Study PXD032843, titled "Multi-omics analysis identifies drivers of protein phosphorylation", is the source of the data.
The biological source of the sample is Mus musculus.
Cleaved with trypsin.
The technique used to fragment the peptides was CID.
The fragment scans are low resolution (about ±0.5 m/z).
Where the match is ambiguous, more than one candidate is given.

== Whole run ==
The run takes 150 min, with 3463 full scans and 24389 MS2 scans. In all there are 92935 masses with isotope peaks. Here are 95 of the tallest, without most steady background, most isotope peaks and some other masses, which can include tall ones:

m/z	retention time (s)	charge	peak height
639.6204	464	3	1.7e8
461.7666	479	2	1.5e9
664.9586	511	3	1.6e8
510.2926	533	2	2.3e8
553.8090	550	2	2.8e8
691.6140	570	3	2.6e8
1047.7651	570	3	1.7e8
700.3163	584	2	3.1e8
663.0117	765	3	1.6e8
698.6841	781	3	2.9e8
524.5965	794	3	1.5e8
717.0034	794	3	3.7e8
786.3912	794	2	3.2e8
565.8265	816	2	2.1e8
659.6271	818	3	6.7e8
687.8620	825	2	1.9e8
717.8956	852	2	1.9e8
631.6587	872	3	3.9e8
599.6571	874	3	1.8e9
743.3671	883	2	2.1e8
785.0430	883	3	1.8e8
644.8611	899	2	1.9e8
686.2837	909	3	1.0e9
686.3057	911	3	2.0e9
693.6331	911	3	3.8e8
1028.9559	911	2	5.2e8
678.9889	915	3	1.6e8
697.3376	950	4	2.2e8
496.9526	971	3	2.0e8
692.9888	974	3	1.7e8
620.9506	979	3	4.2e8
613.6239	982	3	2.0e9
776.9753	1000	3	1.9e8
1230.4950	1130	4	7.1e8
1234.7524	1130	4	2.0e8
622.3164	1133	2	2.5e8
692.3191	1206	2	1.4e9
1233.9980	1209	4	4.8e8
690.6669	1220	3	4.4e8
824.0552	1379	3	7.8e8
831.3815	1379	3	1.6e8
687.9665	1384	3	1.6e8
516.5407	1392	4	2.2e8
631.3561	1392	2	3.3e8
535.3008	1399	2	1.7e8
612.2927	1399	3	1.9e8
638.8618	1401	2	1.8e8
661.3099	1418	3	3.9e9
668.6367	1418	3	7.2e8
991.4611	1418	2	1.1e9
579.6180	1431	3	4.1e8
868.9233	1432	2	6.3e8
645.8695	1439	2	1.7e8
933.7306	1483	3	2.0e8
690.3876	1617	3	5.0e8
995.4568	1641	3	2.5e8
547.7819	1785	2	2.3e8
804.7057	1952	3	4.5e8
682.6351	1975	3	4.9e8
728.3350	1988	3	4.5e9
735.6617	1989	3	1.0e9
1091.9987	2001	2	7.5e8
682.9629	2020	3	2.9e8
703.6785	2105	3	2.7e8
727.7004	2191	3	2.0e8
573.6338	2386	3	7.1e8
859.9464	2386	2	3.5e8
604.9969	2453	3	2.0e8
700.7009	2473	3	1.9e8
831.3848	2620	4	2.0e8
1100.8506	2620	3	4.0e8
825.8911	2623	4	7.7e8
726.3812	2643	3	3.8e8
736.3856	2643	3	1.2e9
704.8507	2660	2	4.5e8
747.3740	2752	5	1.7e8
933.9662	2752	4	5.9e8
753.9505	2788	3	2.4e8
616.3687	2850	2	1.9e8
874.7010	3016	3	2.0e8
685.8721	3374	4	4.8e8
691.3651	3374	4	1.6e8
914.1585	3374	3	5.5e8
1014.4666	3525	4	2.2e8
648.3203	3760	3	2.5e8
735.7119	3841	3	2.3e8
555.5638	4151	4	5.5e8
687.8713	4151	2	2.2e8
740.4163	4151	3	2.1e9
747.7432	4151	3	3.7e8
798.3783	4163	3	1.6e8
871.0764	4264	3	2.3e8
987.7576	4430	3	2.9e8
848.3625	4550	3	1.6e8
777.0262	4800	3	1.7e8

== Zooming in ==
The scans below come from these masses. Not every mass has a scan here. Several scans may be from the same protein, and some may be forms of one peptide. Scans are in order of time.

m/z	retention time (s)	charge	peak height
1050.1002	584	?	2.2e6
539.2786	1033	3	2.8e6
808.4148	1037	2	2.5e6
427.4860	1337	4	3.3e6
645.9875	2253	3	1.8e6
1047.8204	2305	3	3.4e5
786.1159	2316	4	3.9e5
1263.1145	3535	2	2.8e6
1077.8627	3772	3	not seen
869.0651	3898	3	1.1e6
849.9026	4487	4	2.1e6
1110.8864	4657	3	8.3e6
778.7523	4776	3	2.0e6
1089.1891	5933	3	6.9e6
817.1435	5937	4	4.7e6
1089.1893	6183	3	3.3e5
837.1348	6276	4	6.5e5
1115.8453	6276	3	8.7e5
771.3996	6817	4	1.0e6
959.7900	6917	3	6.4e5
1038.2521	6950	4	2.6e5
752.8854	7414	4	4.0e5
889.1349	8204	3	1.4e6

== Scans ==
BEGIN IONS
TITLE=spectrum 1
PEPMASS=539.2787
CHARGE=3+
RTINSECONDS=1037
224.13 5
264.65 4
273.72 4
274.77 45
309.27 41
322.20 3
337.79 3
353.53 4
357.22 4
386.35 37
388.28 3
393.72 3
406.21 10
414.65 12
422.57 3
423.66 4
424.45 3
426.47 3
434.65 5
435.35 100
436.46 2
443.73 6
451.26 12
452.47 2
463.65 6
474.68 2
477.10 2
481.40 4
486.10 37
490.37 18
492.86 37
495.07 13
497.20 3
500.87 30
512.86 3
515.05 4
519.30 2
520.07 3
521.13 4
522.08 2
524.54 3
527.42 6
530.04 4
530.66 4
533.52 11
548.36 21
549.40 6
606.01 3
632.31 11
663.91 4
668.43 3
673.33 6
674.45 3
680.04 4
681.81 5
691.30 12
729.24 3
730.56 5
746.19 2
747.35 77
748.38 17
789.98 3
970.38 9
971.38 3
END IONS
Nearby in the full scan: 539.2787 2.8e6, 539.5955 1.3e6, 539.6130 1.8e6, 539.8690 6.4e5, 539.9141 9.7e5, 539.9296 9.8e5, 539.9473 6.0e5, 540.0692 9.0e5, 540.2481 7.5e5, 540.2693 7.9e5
Rank 1: [+304.2071]-TPEDPGS[+79.9663]PK[+304.2071]
Estimated confidence: 0.99
Peak labels: 435.35 y5^2 | 747.35 b4 | 274.77 y2^2 | 309.27 y3-98^2 | 492.86 y6^2 | 486.10 b7-98^2 | 386.35 y5-98^2 or y4^2 | 548.36 y2 | 748.38 b4 iso1 | 451.26 y1 | 632.31 b3 | 533.52 parent-18^3 | 406.21 b1 | 970.38 b7-98 | 443.73 y6-98^2 | 549.40 y2 iso1 | 971.38 b7-98 iso1 | 337.79 y4-98^2

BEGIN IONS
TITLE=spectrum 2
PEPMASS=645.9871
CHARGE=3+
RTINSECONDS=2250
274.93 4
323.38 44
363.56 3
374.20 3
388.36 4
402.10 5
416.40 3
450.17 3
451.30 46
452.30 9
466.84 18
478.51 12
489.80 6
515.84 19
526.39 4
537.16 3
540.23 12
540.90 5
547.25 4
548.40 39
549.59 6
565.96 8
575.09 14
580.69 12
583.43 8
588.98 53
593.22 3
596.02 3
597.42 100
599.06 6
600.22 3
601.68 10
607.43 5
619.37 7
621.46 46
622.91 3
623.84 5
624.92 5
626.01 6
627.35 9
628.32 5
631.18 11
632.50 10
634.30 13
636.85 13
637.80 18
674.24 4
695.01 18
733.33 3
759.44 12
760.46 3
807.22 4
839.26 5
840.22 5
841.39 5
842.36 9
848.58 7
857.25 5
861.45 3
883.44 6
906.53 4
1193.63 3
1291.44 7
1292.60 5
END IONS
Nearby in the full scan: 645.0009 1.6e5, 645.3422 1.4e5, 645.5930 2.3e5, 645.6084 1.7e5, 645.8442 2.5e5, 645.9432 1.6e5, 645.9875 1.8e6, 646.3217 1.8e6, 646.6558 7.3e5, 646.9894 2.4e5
Rank 1: [+304.2071]-S[+79.9663]YHEEFNPPK[+304.2071]
Estimated confidence: 0.99
Peak labels: 597.42 b7-98^2 | 588.98 b6^2 | 451.30 y1 | 323.38 y3^2 | 548.40 y2 | 515.84 b5^2 | 466.84 b5-98^2 | 695.01 b8^2 | 540.23 b6-98^2 | 580.69 b6-18^2 or b6-17^2 | 759.44 y4 | 627.35 y3-18 | 452.30 y1 iso1 | 1291.44 b7 | 883.44 b4-18 | 549.59 y2 iso1 | 402.10 b4-98^2 | 1292.60 b7 iso1 | 906.53 y5 | 674.24 b3-98 | 760.46 y4 iso1 | 1193.63 b7-98 | 537.16 b2-98

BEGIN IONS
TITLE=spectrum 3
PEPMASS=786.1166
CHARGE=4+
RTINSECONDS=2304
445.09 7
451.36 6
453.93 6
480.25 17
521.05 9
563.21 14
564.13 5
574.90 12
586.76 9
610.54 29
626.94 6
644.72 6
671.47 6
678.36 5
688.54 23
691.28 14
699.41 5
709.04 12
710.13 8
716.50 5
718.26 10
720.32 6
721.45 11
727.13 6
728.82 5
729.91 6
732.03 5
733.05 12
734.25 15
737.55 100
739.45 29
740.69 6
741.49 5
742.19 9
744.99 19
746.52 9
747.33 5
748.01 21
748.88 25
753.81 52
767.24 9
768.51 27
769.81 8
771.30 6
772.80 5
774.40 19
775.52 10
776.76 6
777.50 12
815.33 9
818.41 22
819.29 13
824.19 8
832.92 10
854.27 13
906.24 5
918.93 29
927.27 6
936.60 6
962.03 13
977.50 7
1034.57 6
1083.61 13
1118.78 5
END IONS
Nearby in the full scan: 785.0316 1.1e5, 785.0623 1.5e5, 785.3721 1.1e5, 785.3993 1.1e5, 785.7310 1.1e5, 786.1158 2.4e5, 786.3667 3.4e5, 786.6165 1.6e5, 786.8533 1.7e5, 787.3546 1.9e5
Rank 1: [+304.2071]-DEAANTAGGGASEAASPQPVAS[+79.9663]PSAPGFSR
Estimated confidence: 0.60
Lower-ranked matches: [+304.2071]-DEAANTAGGGASEAAS[+79.9663]PQPVASPSAPGFSR, probability 0.25; anything else, probability 0.15
The peaks do not settle the modification site.
Peak labels (top candidate): 753.81 b14^2 | 739.45 y14^2 | 818.41 y8 or y16^2 | 563.21 y5 | 691.28 b4 | 962.03 y19^2 | 854.27 y17^2 | 721.45 y7 | 832.92 b16^2 | 977.50 b7 | 626.94 y12^2 | 564.13 y5 iso1

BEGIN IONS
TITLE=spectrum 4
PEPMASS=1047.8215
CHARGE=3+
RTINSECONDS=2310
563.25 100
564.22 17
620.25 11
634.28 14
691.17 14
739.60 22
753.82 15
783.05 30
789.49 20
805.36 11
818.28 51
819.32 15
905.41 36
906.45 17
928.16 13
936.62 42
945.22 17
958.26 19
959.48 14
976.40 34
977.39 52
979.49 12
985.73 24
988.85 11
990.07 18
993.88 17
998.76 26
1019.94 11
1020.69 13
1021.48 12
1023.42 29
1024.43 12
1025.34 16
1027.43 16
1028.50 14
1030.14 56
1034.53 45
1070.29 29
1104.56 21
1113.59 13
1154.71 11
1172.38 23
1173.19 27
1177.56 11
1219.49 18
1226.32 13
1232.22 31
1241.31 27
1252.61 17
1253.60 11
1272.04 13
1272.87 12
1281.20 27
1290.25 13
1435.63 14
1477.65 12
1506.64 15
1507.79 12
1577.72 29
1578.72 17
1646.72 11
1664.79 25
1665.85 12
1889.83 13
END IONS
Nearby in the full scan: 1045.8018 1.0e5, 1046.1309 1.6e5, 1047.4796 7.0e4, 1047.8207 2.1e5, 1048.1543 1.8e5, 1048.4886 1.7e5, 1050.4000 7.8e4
Rank 1: [+304.2071]-DEAANTAGGGASEAASPQPVAS[+79.9663]PSAPGFSR
Estimated confidence: 0.90
Lower-ranked matches: [+304.2071]-DEAANTAGGGASEAAS[+79.9663]PQPVASPSAPGFSR, probability 0.05
The peaks do not settle the modification site.
Peak labels (top candidate): 563.25 y5 | 977.39 b7 | 818.28 y8 or y16^2 | 1034.53 b8 | 936.62 b18-18^2 | 783.05 y15^2 | 1577.72 b15 | 1241.31 b25-98^2 | 1281.20 b25-18^2 | 1664.79 b16 | 739.60 y14^2 | 789.49 b15^2 | 1219.49 b11 | 1252.61 y12 | 993.88 b19^2 | 1578.72 b15 iso1 | 564.22 y5 iso1 | 1506.64 b14 | 634.28 y6 | 1435.63 b13 | 691.17 b4 or y13^2 | 1226.32 y26^2 | 1889.83 b18 | 1113.59 b22-98^2 | 1290.25 b25^2 | 1477.65 y14 | 1665.85 b16 iso1 | 1507.79 b14 iso1 | 1154.71 y12-98 | 805.36 b5 | 1253.60 y12 iso1 | 620.25 b3 | 1646.72 b16-18

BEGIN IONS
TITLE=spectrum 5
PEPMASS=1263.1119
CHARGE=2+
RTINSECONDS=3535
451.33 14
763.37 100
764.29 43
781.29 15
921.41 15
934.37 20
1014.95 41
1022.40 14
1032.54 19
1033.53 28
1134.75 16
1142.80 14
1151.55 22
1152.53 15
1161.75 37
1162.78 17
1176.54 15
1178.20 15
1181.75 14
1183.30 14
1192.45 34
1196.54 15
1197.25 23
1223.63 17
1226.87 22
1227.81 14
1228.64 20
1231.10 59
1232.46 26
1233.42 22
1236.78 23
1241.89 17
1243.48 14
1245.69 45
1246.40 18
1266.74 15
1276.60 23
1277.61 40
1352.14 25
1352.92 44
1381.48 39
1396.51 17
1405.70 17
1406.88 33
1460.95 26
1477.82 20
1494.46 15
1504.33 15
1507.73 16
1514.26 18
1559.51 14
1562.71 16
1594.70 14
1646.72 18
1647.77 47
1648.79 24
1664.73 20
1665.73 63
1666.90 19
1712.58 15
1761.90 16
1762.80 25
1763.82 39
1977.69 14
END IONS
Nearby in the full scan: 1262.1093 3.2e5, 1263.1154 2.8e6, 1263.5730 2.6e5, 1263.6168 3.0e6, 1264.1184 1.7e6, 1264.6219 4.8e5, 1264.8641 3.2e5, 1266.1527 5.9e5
Rank 1: [+304.2071]-ELTDGLVEDETGTNS[+79.9663]EK[+304.2071]
Estimated confidence: 0.50
Lower-ranked matches: [+304.2071]-ELTDGLVEDET[+79.9663]GTNSEK[+304.2071], probability 0.25; [+304.2071]-ELTDGLVEDETGT[+79.9663]NSEK[+304.2071], probability 0.20
The peaks do not settle the modification site.
Peak labels (top candidate): 763.37 b4 | 764.29 b4 iso1 | 1161.75 b8 | 1232.46 y8-17 | 1762.80 y13 | 1276.60 b9 | 1233.42 y8-17 iso1 | 1151.55 y8-98 | 1664.73 b13 or y13-98 | 1032.54 b7 | 1646.72 b13-18 | 1405.70 b10 | 1162.78 b8 iso1 | 1761.90 b14-17 | 921.41 y6-98 | 1266.74 y9-98 | 1152.53 y8-98 iso1 | 451.33 y1 | 1022.40 y7-98

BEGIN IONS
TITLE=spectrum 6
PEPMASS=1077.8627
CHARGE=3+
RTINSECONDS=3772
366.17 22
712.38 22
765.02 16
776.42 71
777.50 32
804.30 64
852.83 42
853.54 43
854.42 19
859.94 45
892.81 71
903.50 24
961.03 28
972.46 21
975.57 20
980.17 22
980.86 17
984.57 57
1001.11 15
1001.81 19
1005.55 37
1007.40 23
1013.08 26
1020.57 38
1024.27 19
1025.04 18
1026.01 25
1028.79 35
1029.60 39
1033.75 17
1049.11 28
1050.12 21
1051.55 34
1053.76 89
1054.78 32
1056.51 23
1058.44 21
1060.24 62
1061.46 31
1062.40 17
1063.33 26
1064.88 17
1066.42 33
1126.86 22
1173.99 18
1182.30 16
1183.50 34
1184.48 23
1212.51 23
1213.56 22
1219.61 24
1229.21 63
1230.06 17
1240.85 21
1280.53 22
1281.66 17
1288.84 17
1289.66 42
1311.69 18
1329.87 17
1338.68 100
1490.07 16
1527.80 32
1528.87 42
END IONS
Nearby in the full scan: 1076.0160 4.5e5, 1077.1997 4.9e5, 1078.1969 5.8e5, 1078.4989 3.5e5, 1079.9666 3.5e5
Rank 1: [+304.2071]-TQNQPPVLEDTPDNIETGS[+79.9663]VC[+57.0215]TK[+304.2071]
Estimated confidence: 0.35
Lower-ranked matches: [+304.2071]-TQNQPPVLEDT[+79.9663]PDNIETGSVC[+57.0215]TK[+304.2071], probability 0.30; [+304.2071]-TQNQPPVLEDTPDNIET[+79.9663]GSVC[+57.0215]TK[+304.2071], probability 0.20; anything else, probability 0.15
The peaks do not settle the modification site.
Peak labels (top candidate): 776.42 b4 | 852.83 y12^2 | 1051.55 b7-18 | 777.50 b4 iso1 | 1527.80 b11 | 961.03 y14^2 | 1219.61 y19-18^2 | 903.50 y13^2 | 712.38 y3 | 1311.69 b9

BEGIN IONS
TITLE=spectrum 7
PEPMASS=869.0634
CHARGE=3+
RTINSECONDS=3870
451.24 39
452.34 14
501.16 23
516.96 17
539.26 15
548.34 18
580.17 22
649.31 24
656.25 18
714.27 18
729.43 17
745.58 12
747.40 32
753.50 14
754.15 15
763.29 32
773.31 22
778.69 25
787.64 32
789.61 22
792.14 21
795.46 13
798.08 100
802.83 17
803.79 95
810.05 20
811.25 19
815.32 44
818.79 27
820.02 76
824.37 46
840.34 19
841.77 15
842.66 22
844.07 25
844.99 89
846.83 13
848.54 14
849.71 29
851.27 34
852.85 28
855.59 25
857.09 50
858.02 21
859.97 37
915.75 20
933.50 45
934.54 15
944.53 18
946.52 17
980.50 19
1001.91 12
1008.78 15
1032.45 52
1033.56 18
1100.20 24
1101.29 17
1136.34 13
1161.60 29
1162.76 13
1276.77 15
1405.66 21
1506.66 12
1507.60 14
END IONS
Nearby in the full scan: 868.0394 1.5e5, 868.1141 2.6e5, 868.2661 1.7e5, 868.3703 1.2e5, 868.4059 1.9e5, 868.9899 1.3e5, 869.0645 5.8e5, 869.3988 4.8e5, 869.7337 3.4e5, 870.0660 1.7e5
Rank 1: [+304.2071]-ELTDGLVEDETGT[+79.9663]NS[+79.9663]EK[+304.2071]
Estimated confidence: 0.80
Lower-ranked matches: [+304.2071]-ELTDGLVEDET[+79.9663]GTNS[+79.9663]EK[+304.2071], probability 0.20
The peaks do not settle the modification site.
Peak labels (top candidate): 1032.45 b7 | 824.37 b13-98^2 | 933.50 b6 | 451.24 y1 | 747.40 y3 | 787.64 y10^2 | 763.29 b4 or y4-98 | 1161.60 b8 | 649.31 y3-98 | 580.17 y2 | 773.31 b12-18^2 | 1405.66 b10 | 1033.56 b7 iso1 | 1276.77 b9 | 934.54 b6 iso1 | 754.15 b11^2 | 1507.60 b11 iso1 | 452.34 y1 iso1 | 1162.76 b8 iso1 | 1506.66 b11

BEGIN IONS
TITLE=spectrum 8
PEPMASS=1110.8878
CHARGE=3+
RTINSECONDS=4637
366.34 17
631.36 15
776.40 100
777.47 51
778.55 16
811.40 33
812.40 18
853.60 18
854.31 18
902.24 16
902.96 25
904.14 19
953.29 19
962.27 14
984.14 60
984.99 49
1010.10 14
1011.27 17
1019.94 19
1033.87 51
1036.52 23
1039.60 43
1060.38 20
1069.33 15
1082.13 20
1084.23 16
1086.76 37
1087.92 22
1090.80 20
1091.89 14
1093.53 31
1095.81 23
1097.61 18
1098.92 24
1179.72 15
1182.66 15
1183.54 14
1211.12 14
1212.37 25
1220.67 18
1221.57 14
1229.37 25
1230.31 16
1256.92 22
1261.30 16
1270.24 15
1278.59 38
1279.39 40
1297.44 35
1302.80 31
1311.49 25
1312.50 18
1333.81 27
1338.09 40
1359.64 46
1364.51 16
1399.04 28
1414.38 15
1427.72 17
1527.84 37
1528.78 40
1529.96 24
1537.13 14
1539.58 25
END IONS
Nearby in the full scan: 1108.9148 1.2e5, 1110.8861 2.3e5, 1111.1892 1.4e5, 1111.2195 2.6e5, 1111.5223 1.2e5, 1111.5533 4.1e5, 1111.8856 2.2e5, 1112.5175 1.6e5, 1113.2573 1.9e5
Rank 1: [+304.2071]-TQNQPPVLEDTPDNIETGS[+79.9663]VC[+57.0215]TK[+304.2071]V
Estimated confidence: 0.75
Lower-ranked matches: [+304.2071]-TQNQPPVLEDTPDNIETGSVC[+57.0215]T[+79.9663]K[+304.2071]V, probability 0.15; [+304.2071]-TQNQPPVLEDTPDNIET[+79.9663]GSVC[+57.0215]TK[+304.2071]V, probability 0.05
The peaks do not settle the modification site.
Peak labels (top candidate): 776.40 b4 | 984.14 b15^2 | 777.47 b4 iso1 | 1039.60 b16-18^2 | 1528.78 b11 iso1 | 1278.59 y20^2 | 1527.84 b11 | 811.40 y4 | 1399.04 y22^2 | 1229.37 y20-98^2 or y19^2 | 1311.49 b9 | 1098.92 b17^2 | 1036.52 y7-98 | 1060.38 y6-17 | 812.40 y4 iso1 | 1220.67 y19-18^2 | 1312.50 b9 iso1 | 854.31 y12^2 | 902.24 y13^2 | 1364.51 y9 | 1414.38 y23-98^2 | 1182.66 b8 | 631.36 b3-17 | 1211.12 b19^2 | 1183.54 b8 iso1

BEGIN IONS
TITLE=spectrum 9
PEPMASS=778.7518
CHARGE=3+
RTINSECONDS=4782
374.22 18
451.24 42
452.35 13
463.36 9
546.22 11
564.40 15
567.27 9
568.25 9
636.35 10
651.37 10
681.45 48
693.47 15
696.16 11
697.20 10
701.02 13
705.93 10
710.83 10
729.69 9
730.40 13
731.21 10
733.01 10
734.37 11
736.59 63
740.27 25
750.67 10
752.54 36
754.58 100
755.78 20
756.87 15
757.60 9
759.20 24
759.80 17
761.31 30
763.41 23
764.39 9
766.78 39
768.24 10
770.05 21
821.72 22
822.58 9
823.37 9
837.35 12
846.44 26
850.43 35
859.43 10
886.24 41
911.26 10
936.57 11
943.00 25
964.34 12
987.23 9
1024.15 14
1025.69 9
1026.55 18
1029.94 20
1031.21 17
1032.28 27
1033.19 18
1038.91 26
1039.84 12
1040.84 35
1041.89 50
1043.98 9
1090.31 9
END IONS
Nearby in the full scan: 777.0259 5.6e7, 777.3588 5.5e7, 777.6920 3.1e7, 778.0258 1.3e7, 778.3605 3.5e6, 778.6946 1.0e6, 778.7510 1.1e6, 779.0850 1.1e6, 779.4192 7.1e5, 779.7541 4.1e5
Rank 1: [+304.2071]-AST[+79.9663]LLRDEELEEIK[+304.2071]
Estimated confidence: 0.70
Lower-ranked matches: [+304.2071]-AS[+79.9663]TLLRDEELEEIK[+304.2071], probability 0.25
The peaks do not settle the modification site.
Peak labels (top candidate): 451.24 y1 | 886.24 b12^2 | 821.72 b11^2 | 1026.55 b6 | 564.40 y2 | 693.47 y3 | 452.35 y1 iso1 | 936.57 y12^2 | 733.01 y9^2 | 651.37 b9-98^2 | 463.36 b2

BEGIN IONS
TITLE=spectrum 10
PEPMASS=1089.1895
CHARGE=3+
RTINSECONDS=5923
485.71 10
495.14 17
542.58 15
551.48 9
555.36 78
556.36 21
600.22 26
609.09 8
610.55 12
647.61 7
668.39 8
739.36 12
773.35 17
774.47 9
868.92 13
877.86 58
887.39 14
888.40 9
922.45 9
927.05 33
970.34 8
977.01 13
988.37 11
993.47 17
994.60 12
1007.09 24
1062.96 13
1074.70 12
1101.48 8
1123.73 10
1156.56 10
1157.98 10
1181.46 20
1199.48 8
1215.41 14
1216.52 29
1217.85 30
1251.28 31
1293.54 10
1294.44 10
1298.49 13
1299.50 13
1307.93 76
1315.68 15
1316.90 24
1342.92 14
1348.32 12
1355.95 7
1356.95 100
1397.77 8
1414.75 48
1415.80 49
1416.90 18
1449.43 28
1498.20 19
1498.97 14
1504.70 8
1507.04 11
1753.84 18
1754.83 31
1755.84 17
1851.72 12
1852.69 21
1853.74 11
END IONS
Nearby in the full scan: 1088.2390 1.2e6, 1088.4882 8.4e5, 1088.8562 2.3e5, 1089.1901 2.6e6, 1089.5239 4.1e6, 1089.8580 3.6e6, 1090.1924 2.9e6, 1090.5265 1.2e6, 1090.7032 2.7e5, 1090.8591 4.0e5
Rank 1: [+304.2071]-TFGYNTIDVVPAYEHYANS[+79.9663]ALPGEPR
Estimated confidence: 0.99
Peak labels: 1356.95 y24^2 | 555.36 y5 | 877.86 y15^2 | 1415.80 b10 iso1 | 1414.75 b10 | 1754.83 y15 | 1216.52 b8 | 556.36 y5 iso1 | 1753.84 y16-98 | 773.35 b4 | 993.47 y10-98 | 1755.84 y15 iso1 | 1315.68 b9 | 1215.41 b19-98^2 | 887.39 b5 | 868.92 y15-18^2 | 1851.72 y16 | 739.36 y7 | 994.60 y10-98 iso1 | 988.37 b6 | 1293.54 y12-98 | 1156.56 y11-98 | 1294.44 y12-98 iso1 | 1123.73 b17^2 | 922.45 y9-98 | 774.47 b4 iso1 | 551.48 b7^2 | 888.40 b5 iso1 | 1397.77 b10-17 | 668.39 y6 | 1101.48 b7 | 1199.48 b8-17 | 609.09 b8^2 | 970.34 b6-18 | 647.61 y12-98^2

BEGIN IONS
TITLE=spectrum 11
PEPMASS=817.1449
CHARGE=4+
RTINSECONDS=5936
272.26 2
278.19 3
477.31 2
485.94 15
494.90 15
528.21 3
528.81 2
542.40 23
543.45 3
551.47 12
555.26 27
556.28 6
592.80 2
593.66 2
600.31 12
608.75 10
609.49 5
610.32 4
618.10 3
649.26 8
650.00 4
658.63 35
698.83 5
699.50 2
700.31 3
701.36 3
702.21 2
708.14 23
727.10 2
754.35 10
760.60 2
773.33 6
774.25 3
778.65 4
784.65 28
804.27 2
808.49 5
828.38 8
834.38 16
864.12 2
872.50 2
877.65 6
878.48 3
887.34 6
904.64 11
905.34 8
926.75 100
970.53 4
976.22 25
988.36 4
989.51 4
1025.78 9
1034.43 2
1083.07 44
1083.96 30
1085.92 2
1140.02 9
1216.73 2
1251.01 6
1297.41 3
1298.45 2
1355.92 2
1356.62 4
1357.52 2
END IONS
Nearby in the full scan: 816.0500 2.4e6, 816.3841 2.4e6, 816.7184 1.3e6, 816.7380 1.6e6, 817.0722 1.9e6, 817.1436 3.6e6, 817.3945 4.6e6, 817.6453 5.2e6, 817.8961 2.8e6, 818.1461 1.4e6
The same neutral mass as scan 10, in a different charge state and at about the same time. A modification may sit on another residue here, which would move the fragments between the two sites. Recurring here: scan 10's b4, b5, b6, b7^2, b8, b8^2 and y5.
Rank 1: [+304.2071]-TFGYNTIDVVPAYEHY[+79.9663]ANSALPGEPR
Estimated confidence: 0.50
Lower-ranked matches: [+304.2071]-TFGYNTIDVVPAYEHYANS[+79.9663]ALPGEPR, probability 0.25; [+304.2071]-TFGYNTIDVVPAY[+79.9663]EHYANSALPGEPR, probability 0.25
The peaks do not settle the modification site.
Peak labels (top candidate): 926.75 y16^2 | 1083.07 y19^2 | 658.63 b9^2 | 555.26 y5 | 976.22 y17^2 | 708.14 b10^2 | 494.90 b6^2 | 551.47 b7^2 | 754.35 y20-18^3 or y20-17^3 | 608.75 b8^2 | 1025.78 y18^2 | 1140.02 y20^2 | 905.34 y24^3 | 773.33 b4 | 556.28 y5 iso1 | 887.34 b5 | 808.49 y8-18 | 970.53 b6-18 | 988.36 b6 | 278.19 y5^2 | 774.25 b4 iso1 | 618.10 y16^3 | 1216.73 b8

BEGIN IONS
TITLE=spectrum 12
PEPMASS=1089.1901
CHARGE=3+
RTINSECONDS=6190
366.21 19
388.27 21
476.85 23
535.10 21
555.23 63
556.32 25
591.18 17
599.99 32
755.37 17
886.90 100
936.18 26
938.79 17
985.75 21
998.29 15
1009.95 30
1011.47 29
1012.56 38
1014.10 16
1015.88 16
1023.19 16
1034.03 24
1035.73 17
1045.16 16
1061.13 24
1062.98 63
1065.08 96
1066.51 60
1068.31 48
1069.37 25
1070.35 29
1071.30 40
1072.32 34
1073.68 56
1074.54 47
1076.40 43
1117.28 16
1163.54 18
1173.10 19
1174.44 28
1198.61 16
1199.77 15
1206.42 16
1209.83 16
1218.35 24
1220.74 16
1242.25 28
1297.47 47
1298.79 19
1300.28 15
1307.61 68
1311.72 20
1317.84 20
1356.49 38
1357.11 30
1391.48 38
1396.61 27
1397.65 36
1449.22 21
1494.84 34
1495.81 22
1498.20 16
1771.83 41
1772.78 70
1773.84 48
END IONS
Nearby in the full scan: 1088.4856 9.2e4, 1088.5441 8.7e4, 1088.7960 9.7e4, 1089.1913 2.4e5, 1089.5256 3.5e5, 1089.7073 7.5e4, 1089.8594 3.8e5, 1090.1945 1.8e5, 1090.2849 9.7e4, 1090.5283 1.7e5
Rank 1: [+304.2071]-T[+79.9663]FGYNTIDVVPAYEHYANSALPGEPR
Estimated confidence: 0.55
Lower-ranked matches: [+304.2071]-TFGYNT[+79.9663]IDVVPAYEHYANSALPGEPR, probability 0.30; anything else, probability 0.15
The peaks do not settle the modification site.
Peak labels (top candidate): 886.90 y16^2 | 1307.61 b21-98^2 | 555.23 y5 | 1068.31 b6 | 1771.83 y16 | 1356.49 b21^2 | 1011.47 y10 | 1174.44 y11 | 936.18 y17^2 | 1069.37 b6 iso1 | 556.32 y5 iso1 | 1034.03 y19-18^2 | 985.75 y18^2 | 1311.72 y12 | 1163.54 b17^2 or b7-18 | 755.37 b4-98 | 1220.74 b18^2 | 1198.61 b8-98

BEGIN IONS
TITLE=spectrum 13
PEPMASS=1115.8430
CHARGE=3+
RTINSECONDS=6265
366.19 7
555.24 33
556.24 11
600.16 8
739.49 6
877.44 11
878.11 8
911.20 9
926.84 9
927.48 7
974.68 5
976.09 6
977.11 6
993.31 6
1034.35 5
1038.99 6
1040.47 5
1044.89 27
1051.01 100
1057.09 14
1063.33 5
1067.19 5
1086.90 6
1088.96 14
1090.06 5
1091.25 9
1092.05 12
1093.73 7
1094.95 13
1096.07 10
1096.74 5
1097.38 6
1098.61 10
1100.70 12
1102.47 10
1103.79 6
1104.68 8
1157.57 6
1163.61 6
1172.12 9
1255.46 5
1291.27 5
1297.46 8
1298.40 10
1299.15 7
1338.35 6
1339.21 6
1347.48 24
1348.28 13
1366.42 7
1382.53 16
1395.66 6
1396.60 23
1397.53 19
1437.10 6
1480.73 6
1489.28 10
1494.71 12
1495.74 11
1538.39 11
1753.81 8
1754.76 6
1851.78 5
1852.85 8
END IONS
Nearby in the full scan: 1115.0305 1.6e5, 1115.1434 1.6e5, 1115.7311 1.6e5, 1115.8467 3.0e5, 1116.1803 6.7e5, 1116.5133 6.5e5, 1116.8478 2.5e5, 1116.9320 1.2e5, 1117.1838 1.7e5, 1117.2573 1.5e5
Relative to scan 10, this peptide measures about 79.96 Da heavier. The peaks in common include that scan's y5, y7, y15^2 and y16. Shifted by that mass: that scan's b10 to 1494.71.
Rank 1: [+304.2071]-TFGYNT[+79.9663]IDVVPAYEHYANS[+79.9663]ALPGEPR
Estimated confidence: 0.50
Lower-ranked matches: [+304.2071]-T[+79.9663]FGYNTIDVVPAYEHYANS[+79.9663]ALPGEPR, probability 0.35; anything else, probability 0.15
The peaks do not settle the modification site.
Peak labels (top candidate): 555.24 y5 | 1347.48 b21-98^2 | 1396.60 b21^2 or b10-98 | 1494.71 b10 | 877.44 y16-98^2 | 1495.74 b10 iso1 | 556.24 y5 iso1 | 926.84 y16^2 or y17-98^2 | 878.11 y15^2 | 1852.85 y17-98 | 1753.81 y16-98 | 976.09 y17^2 | 993.31 y10-98 | 739.49 y7 | 1040.47 a6 | 1255.46 b19-98^2 | 1851.78 y16

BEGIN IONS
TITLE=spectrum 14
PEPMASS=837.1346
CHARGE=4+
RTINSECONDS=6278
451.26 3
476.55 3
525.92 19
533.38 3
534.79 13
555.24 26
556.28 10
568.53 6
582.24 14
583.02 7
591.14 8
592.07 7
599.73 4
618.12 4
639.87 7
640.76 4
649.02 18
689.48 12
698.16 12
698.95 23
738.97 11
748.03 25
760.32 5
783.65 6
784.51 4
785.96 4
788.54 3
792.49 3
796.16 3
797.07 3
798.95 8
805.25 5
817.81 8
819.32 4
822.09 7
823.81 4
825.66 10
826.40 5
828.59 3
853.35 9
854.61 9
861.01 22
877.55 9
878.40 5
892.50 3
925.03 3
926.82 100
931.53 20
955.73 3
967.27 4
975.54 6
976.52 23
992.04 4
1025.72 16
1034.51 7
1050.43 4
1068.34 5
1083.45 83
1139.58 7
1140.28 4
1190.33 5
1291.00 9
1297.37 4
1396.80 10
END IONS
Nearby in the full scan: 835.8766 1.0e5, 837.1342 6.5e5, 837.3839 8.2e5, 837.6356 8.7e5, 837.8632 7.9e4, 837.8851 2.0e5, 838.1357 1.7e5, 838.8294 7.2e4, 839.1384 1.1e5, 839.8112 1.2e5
Rank 1: [+304.2071]-T[+79.9663]FGYNTIDVVPAYEHY[+79.9663]ANSALPGEPR
Estimated confidence: 0.45
Lower-ranked matches: [+304.2071]-T[+79.9663]FGYNTIDVVPAY[+79.9663]EHYANSALPGEPR, probability 0.35; [+304.2071]-T[+79.9663]FGYNTIDVVPAYEHYANS[+79.9663]ALPGEPR, probability 0.15
The peaks do not settle the modification site.
Peak labels (top candidate): 926.82 y16^2 | 1083.45 y19^2 or b7-98 | 555.24 y5 | 1025.72 y18^2 | 534.79 b6^2 | 556.28 y5 iso1 | 1396.80 b10-98 | 1291.00 b20-98^2 | 853.35 b4 | 1139.58 y20^2 | 826.40 y8 | 1068.34 b6 | 1050.43 b6-18

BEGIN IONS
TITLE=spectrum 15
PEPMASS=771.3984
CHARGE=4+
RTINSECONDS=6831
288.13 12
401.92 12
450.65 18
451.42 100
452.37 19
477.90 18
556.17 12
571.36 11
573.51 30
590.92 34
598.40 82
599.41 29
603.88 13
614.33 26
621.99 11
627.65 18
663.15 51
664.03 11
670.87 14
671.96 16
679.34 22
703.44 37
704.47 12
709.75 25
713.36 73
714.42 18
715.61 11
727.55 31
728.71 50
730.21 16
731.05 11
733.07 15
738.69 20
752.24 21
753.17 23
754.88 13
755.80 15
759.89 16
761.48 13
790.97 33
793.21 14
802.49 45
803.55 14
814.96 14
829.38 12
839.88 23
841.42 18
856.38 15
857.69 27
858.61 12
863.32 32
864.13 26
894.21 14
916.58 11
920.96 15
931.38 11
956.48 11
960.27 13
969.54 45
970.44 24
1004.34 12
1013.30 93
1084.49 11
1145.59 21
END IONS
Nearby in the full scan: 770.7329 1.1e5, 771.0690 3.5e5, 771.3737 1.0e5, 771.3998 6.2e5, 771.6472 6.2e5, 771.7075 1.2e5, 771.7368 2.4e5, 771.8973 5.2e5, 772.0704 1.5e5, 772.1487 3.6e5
Rank 1: [+304.2071]-GDLLVNDNPDPAPLS[+79.9663]PELQDFK[+304.2071]
Estimated confidence: 0.99
Peak labels: 451.42 y1 | 598.40 y2 | 713.36 y3 | 969.54 y14^2 | 802.49 b5 | 703.44 b4 | 590.92 y7^2 | 863.32 y12^2 | 599.41 y2 iso1 | 1145.59 b8 | 452.37 y1 iso1 | 841.42 y4 | 477.90 y5^2 | 714.42 y3 iso1 | 920.96 y13^2 | 814.96 y11^2 | 803.55 b5 iso1 | 704.47 b4 iso1 | 1084.49 y16^2 | 916.58 b6

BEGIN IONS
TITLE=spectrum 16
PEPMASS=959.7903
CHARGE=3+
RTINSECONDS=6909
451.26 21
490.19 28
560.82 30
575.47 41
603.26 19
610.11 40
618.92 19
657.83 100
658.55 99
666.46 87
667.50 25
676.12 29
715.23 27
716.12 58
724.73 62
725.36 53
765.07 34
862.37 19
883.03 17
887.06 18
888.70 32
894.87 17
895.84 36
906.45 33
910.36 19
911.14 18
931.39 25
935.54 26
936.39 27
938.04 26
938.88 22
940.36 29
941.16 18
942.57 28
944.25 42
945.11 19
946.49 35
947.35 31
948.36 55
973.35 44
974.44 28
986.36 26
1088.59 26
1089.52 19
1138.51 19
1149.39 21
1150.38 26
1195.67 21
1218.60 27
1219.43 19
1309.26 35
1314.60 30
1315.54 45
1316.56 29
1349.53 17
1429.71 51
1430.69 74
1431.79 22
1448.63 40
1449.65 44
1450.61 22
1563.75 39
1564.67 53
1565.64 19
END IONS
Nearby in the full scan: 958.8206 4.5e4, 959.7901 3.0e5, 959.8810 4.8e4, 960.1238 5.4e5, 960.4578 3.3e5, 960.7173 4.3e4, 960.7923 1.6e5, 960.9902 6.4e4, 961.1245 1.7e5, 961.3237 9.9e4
Rank 1: [+304.2071]-GAGTS[+79.9663]LDYSLVDPEDPC[+57.0215]ILDISR
Estimated confidence: 0.50
Lower-ranked matches: [+304.2071]-GAGT[+79.9663]SLDYSLVDPEDPC[+57.0215]ILDISR, probability 0.25; [+304.2071]-GAGTSLDY[+79.9663]SLVDPEDPC[+57.0215]ILDISR, probability 0.20
The peaks do not settle the modification site.
Peak labels (top candidate): 657.83 y11^2 | 724.73 b11^2 | 716.12 y6 or b11-18^2 | 1429.71 y12 | 973.35 y8 | 1449.65 b11 iso1 | 1448.63 b11 | 1563.75 b12 | 895.84 b14^2 | 946.49 y16^2 | 765.07 y13^2 | 1314.60 y11 | 676.12 b11-98^2 | 974.44 y8 iso1 | 490.19 y4 or b3 | 715.23 y12^2 | 1218.60 b9-18 | 1088.59 y9 | 986.36 b7 | 1149.39 b8 | 618.92 b9^2 | 1089.52 y9 iso1 | 1219.43 b9-18 iso1 | 603.26 y5 | 1138.51 b9-98 or b18^2 | 1349.53 b10

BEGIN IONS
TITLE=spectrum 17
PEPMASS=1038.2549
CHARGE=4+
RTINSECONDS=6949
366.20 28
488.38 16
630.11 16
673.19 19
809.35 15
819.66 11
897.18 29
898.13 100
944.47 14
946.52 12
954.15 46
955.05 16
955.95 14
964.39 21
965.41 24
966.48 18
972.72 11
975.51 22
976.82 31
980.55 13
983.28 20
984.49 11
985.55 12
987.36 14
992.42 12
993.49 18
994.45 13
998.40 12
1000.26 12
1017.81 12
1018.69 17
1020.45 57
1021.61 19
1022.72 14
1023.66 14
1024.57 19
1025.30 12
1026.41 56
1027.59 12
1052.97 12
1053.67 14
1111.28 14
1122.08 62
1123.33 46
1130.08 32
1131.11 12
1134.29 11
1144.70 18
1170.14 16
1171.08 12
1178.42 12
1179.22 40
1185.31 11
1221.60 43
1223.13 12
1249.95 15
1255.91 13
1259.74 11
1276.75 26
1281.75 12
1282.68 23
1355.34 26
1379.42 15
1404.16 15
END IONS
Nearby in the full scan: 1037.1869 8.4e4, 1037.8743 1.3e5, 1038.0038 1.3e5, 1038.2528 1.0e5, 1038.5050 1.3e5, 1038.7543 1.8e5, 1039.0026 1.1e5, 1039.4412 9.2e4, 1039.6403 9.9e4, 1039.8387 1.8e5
Rank 1: [+304.2071]-EEFVSSQM[+15.9949]YSTNYDQILPDC[+57.0215]YPWPAEVQK[+304.2071] isolated at M+1
Estimated confidence: 0.25
Lower-ranked matches: anything else, probability 0.75
Peak labels: 1122.08 b16^2 | 954.15 y13^2 | 965.41 b6-18 | 975.51 y6 | 966.48 b6-18 iso1 | 1144.70 y7-17 | 488.38 y6^2 | 809.35 b4 | 1178.42 b17^2

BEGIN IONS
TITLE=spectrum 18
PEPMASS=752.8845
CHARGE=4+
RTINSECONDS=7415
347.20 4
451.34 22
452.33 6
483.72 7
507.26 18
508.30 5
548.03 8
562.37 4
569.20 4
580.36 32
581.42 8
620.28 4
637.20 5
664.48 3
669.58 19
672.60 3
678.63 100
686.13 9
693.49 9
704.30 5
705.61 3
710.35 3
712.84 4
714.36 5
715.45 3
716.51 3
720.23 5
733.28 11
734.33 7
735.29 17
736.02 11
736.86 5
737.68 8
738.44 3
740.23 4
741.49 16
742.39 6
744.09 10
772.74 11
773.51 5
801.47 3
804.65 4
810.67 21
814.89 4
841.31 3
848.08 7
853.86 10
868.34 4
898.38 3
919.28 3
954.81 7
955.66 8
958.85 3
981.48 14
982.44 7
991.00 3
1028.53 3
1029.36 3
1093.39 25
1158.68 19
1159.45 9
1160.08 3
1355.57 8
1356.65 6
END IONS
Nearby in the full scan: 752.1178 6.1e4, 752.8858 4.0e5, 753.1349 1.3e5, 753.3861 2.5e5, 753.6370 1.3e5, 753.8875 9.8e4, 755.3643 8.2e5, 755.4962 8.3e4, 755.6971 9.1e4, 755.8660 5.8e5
Rank 1: [+304.2071]-RGS[+79.9663]LPAGAGWQNTDLFEMIEK[+304.2071]
Estimated confidence: 0.98
Peak labels: 580.36 y2 | 1093.39 b17^2 | 451.34 y1 | 669.58 b10^2 | 1158.68 b18^2 | 741.49 b12-98^2 | 733.28 b11^2 | 772.74 y10^2 | 693.49 y3 | 548.03 b8^2 | 581.42 y2 iso1 | 452.33 y1 iso1 | 562.37 y2-18 | 620.28 b10-98^2 | 1028.53 b16^2 | 898.38 b14^2

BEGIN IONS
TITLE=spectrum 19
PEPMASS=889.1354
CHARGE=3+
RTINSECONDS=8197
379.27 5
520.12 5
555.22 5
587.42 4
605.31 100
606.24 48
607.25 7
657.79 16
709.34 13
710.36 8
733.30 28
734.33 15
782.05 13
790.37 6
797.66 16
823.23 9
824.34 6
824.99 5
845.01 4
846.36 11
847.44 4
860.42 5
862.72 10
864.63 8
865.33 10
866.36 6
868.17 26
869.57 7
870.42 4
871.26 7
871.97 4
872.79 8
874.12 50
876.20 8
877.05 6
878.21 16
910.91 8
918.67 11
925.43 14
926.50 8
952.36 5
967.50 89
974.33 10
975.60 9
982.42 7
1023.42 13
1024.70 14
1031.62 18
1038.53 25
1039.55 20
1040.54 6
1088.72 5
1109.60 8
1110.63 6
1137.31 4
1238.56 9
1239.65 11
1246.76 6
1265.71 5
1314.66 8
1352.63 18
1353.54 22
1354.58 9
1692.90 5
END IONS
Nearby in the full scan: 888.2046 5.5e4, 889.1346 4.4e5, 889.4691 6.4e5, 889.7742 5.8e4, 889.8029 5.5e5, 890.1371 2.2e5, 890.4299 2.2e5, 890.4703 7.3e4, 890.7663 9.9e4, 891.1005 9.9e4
Rank 1: [+304.2071]-VS[+79.9663]LLQIAENPELQLQPEGFR
Estimated confidence: 0.99
Peak labels: 605.31 y5 | 967.50 b14^2 | 606.24 y5 iso1 | 733.30 y6 | 1038.53 b6 | 1039.55 b6 iso1 | 1352.63 b9 | 657.79 y11^2 | 797.66 b12-98^2 | 734.33 y6 iso1 | 925.43 b5 | 846.36 y7 | 974.33 y8 | 1238.56 b8 | 910.91 b13^2 | 1109.60 b7 | 926.50 b5 iso1 | 790.37 b11^2 | 1110.63 b7 iso1 | 379.27 y3 | 847.44 y7 iso1

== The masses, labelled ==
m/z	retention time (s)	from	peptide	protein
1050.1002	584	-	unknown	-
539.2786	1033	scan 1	[+304.2071]-TPEDPGS[+79.9663]PK[+304.2071]	Slc23a1
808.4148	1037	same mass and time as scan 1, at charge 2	[+304.2071]-TPEDPGS[+79.9663]PK[+304.2071]	Slc23a1
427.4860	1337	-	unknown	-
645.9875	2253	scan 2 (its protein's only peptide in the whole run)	[+304.2071]-S[+79.9663]YHEEFNPPK[+304.2071]	Ak2 (rests on one peptide)
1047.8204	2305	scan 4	[+304.2071]-DEAANTAGGGASEAASPQPVAS[+79.9663]PSAPGFSR (site uncertain)	Klhdc7a
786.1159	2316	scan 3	[+304.2071]-DEAANTAGGGASEAASPQPVAS[+79.9663]PSAPGFSR (site uncertain)	Klhdc7a
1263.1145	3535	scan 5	[+304.2071]-ELTDGLVEDETGTNS[+79.9663]EK[+304.2071] (site uncertain)	Slc12a3
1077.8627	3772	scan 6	[+304.2071]-TQNQPPVLEDTPDNIETGS[+79.9663]VC[+57.0215]TK[+304.2071] (site uncertain)	Slc23a1
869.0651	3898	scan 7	[+304.2071]-ELTDGLVEDETGT[+79.9663]NS[+79.9663]EK[+304.2071] (site uncertain)	Slc12a3
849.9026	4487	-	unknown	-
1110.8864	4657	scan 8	[+304.2071]-TQNQPPVLEDTPDNIETGS[+79.9663]VC[+57.0215]TK[+304.2071]V (site uncertain)	Slc23a1
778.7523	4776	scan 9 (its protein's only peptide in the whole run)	[+304.2071]-AST[+79.9663]LLRDEELEEIK[+304.2071] (site uncertain)	Chp1 (rests on one peptide)
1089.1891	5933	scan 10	[+304.2071]-TFGYNTIDVVPAYEHYANS[+79.9663]ALPGEPR	Slc12a3
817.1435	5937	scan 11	[+304.2071]-TFGYNTIDVVPAYEHY[+79.9663]ANSALPGEPR (site uncertain)	Slc12a3
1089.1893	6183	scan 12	[+304.2071]-T[+79.9663]FGYNTIDVVPAYEHYANSALPGEPR (site uncertain)	Slc12a3
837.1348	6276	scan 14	[+304.2071]-T[+79.9663]FGYNTIDVVPAYEHY[+79.9663]ANSALPGEPR (site uncertain)	Slc12a3
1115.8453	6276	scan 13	[+304.2071]-TFGYNT[+79.9663]IDVVPAYEHYANS[+79.9663]ALPGEPR (site uncertain)	Slc12a3
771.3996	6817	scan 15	[+304.2071]-GDLLVNDNPDPAPLS[+79.9663]PELQDFK[+304.2071]	Trps1
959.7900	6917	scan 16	[+304.2071]-GAGTS[+79.9663]LDYSLVDPEDPC[+57.0215]ILDISR (site uncertain)	Klhdc7a
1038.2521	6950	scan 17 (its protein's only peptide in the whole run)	[+304.2071]-EEFVSSQM[+15.9949]YSTNYDQILPDC[+57.0215]YPWPAEVQK[+304.2071] isolated at M+1 (only a guess)	Me1, if the peptide is right (rests on one peptide)
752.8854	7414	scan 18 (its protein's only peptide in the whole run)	[+304.2071]-RGS[+79.9663]LPAGAGWQNTDLFEMIEK[+304.2071]	Rap1gap (rests on one peptide)
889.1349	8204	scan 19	[+304.2071]-VS[+79.9663]LLQIAENPELQLQPEGFR	Klhdc7a

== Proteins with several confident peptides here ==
- Scans 1, 6 and 8: 3 peptides of Solute carrier family 23 member 1 (Slc23a1, Q9Z2J0). These scans cover residues 3-11 and 582-605 of its 605 residues.
- Scans 3, 4, 16 and 19: 3 peptides of Kelch domain-containing protein 7A (Klhdc7a, A2APT9). These scans cover residues 91-113, 329-358 and 360-379 of its 773 residues.
- Scans 5, 7, 10, 11, 12, 13 and 14: 2 peptides of Solute carrier family 12 member 3 (Slc12a3, P59158). These scans cover residues 53-78 and 110-126 of its 1002 residues.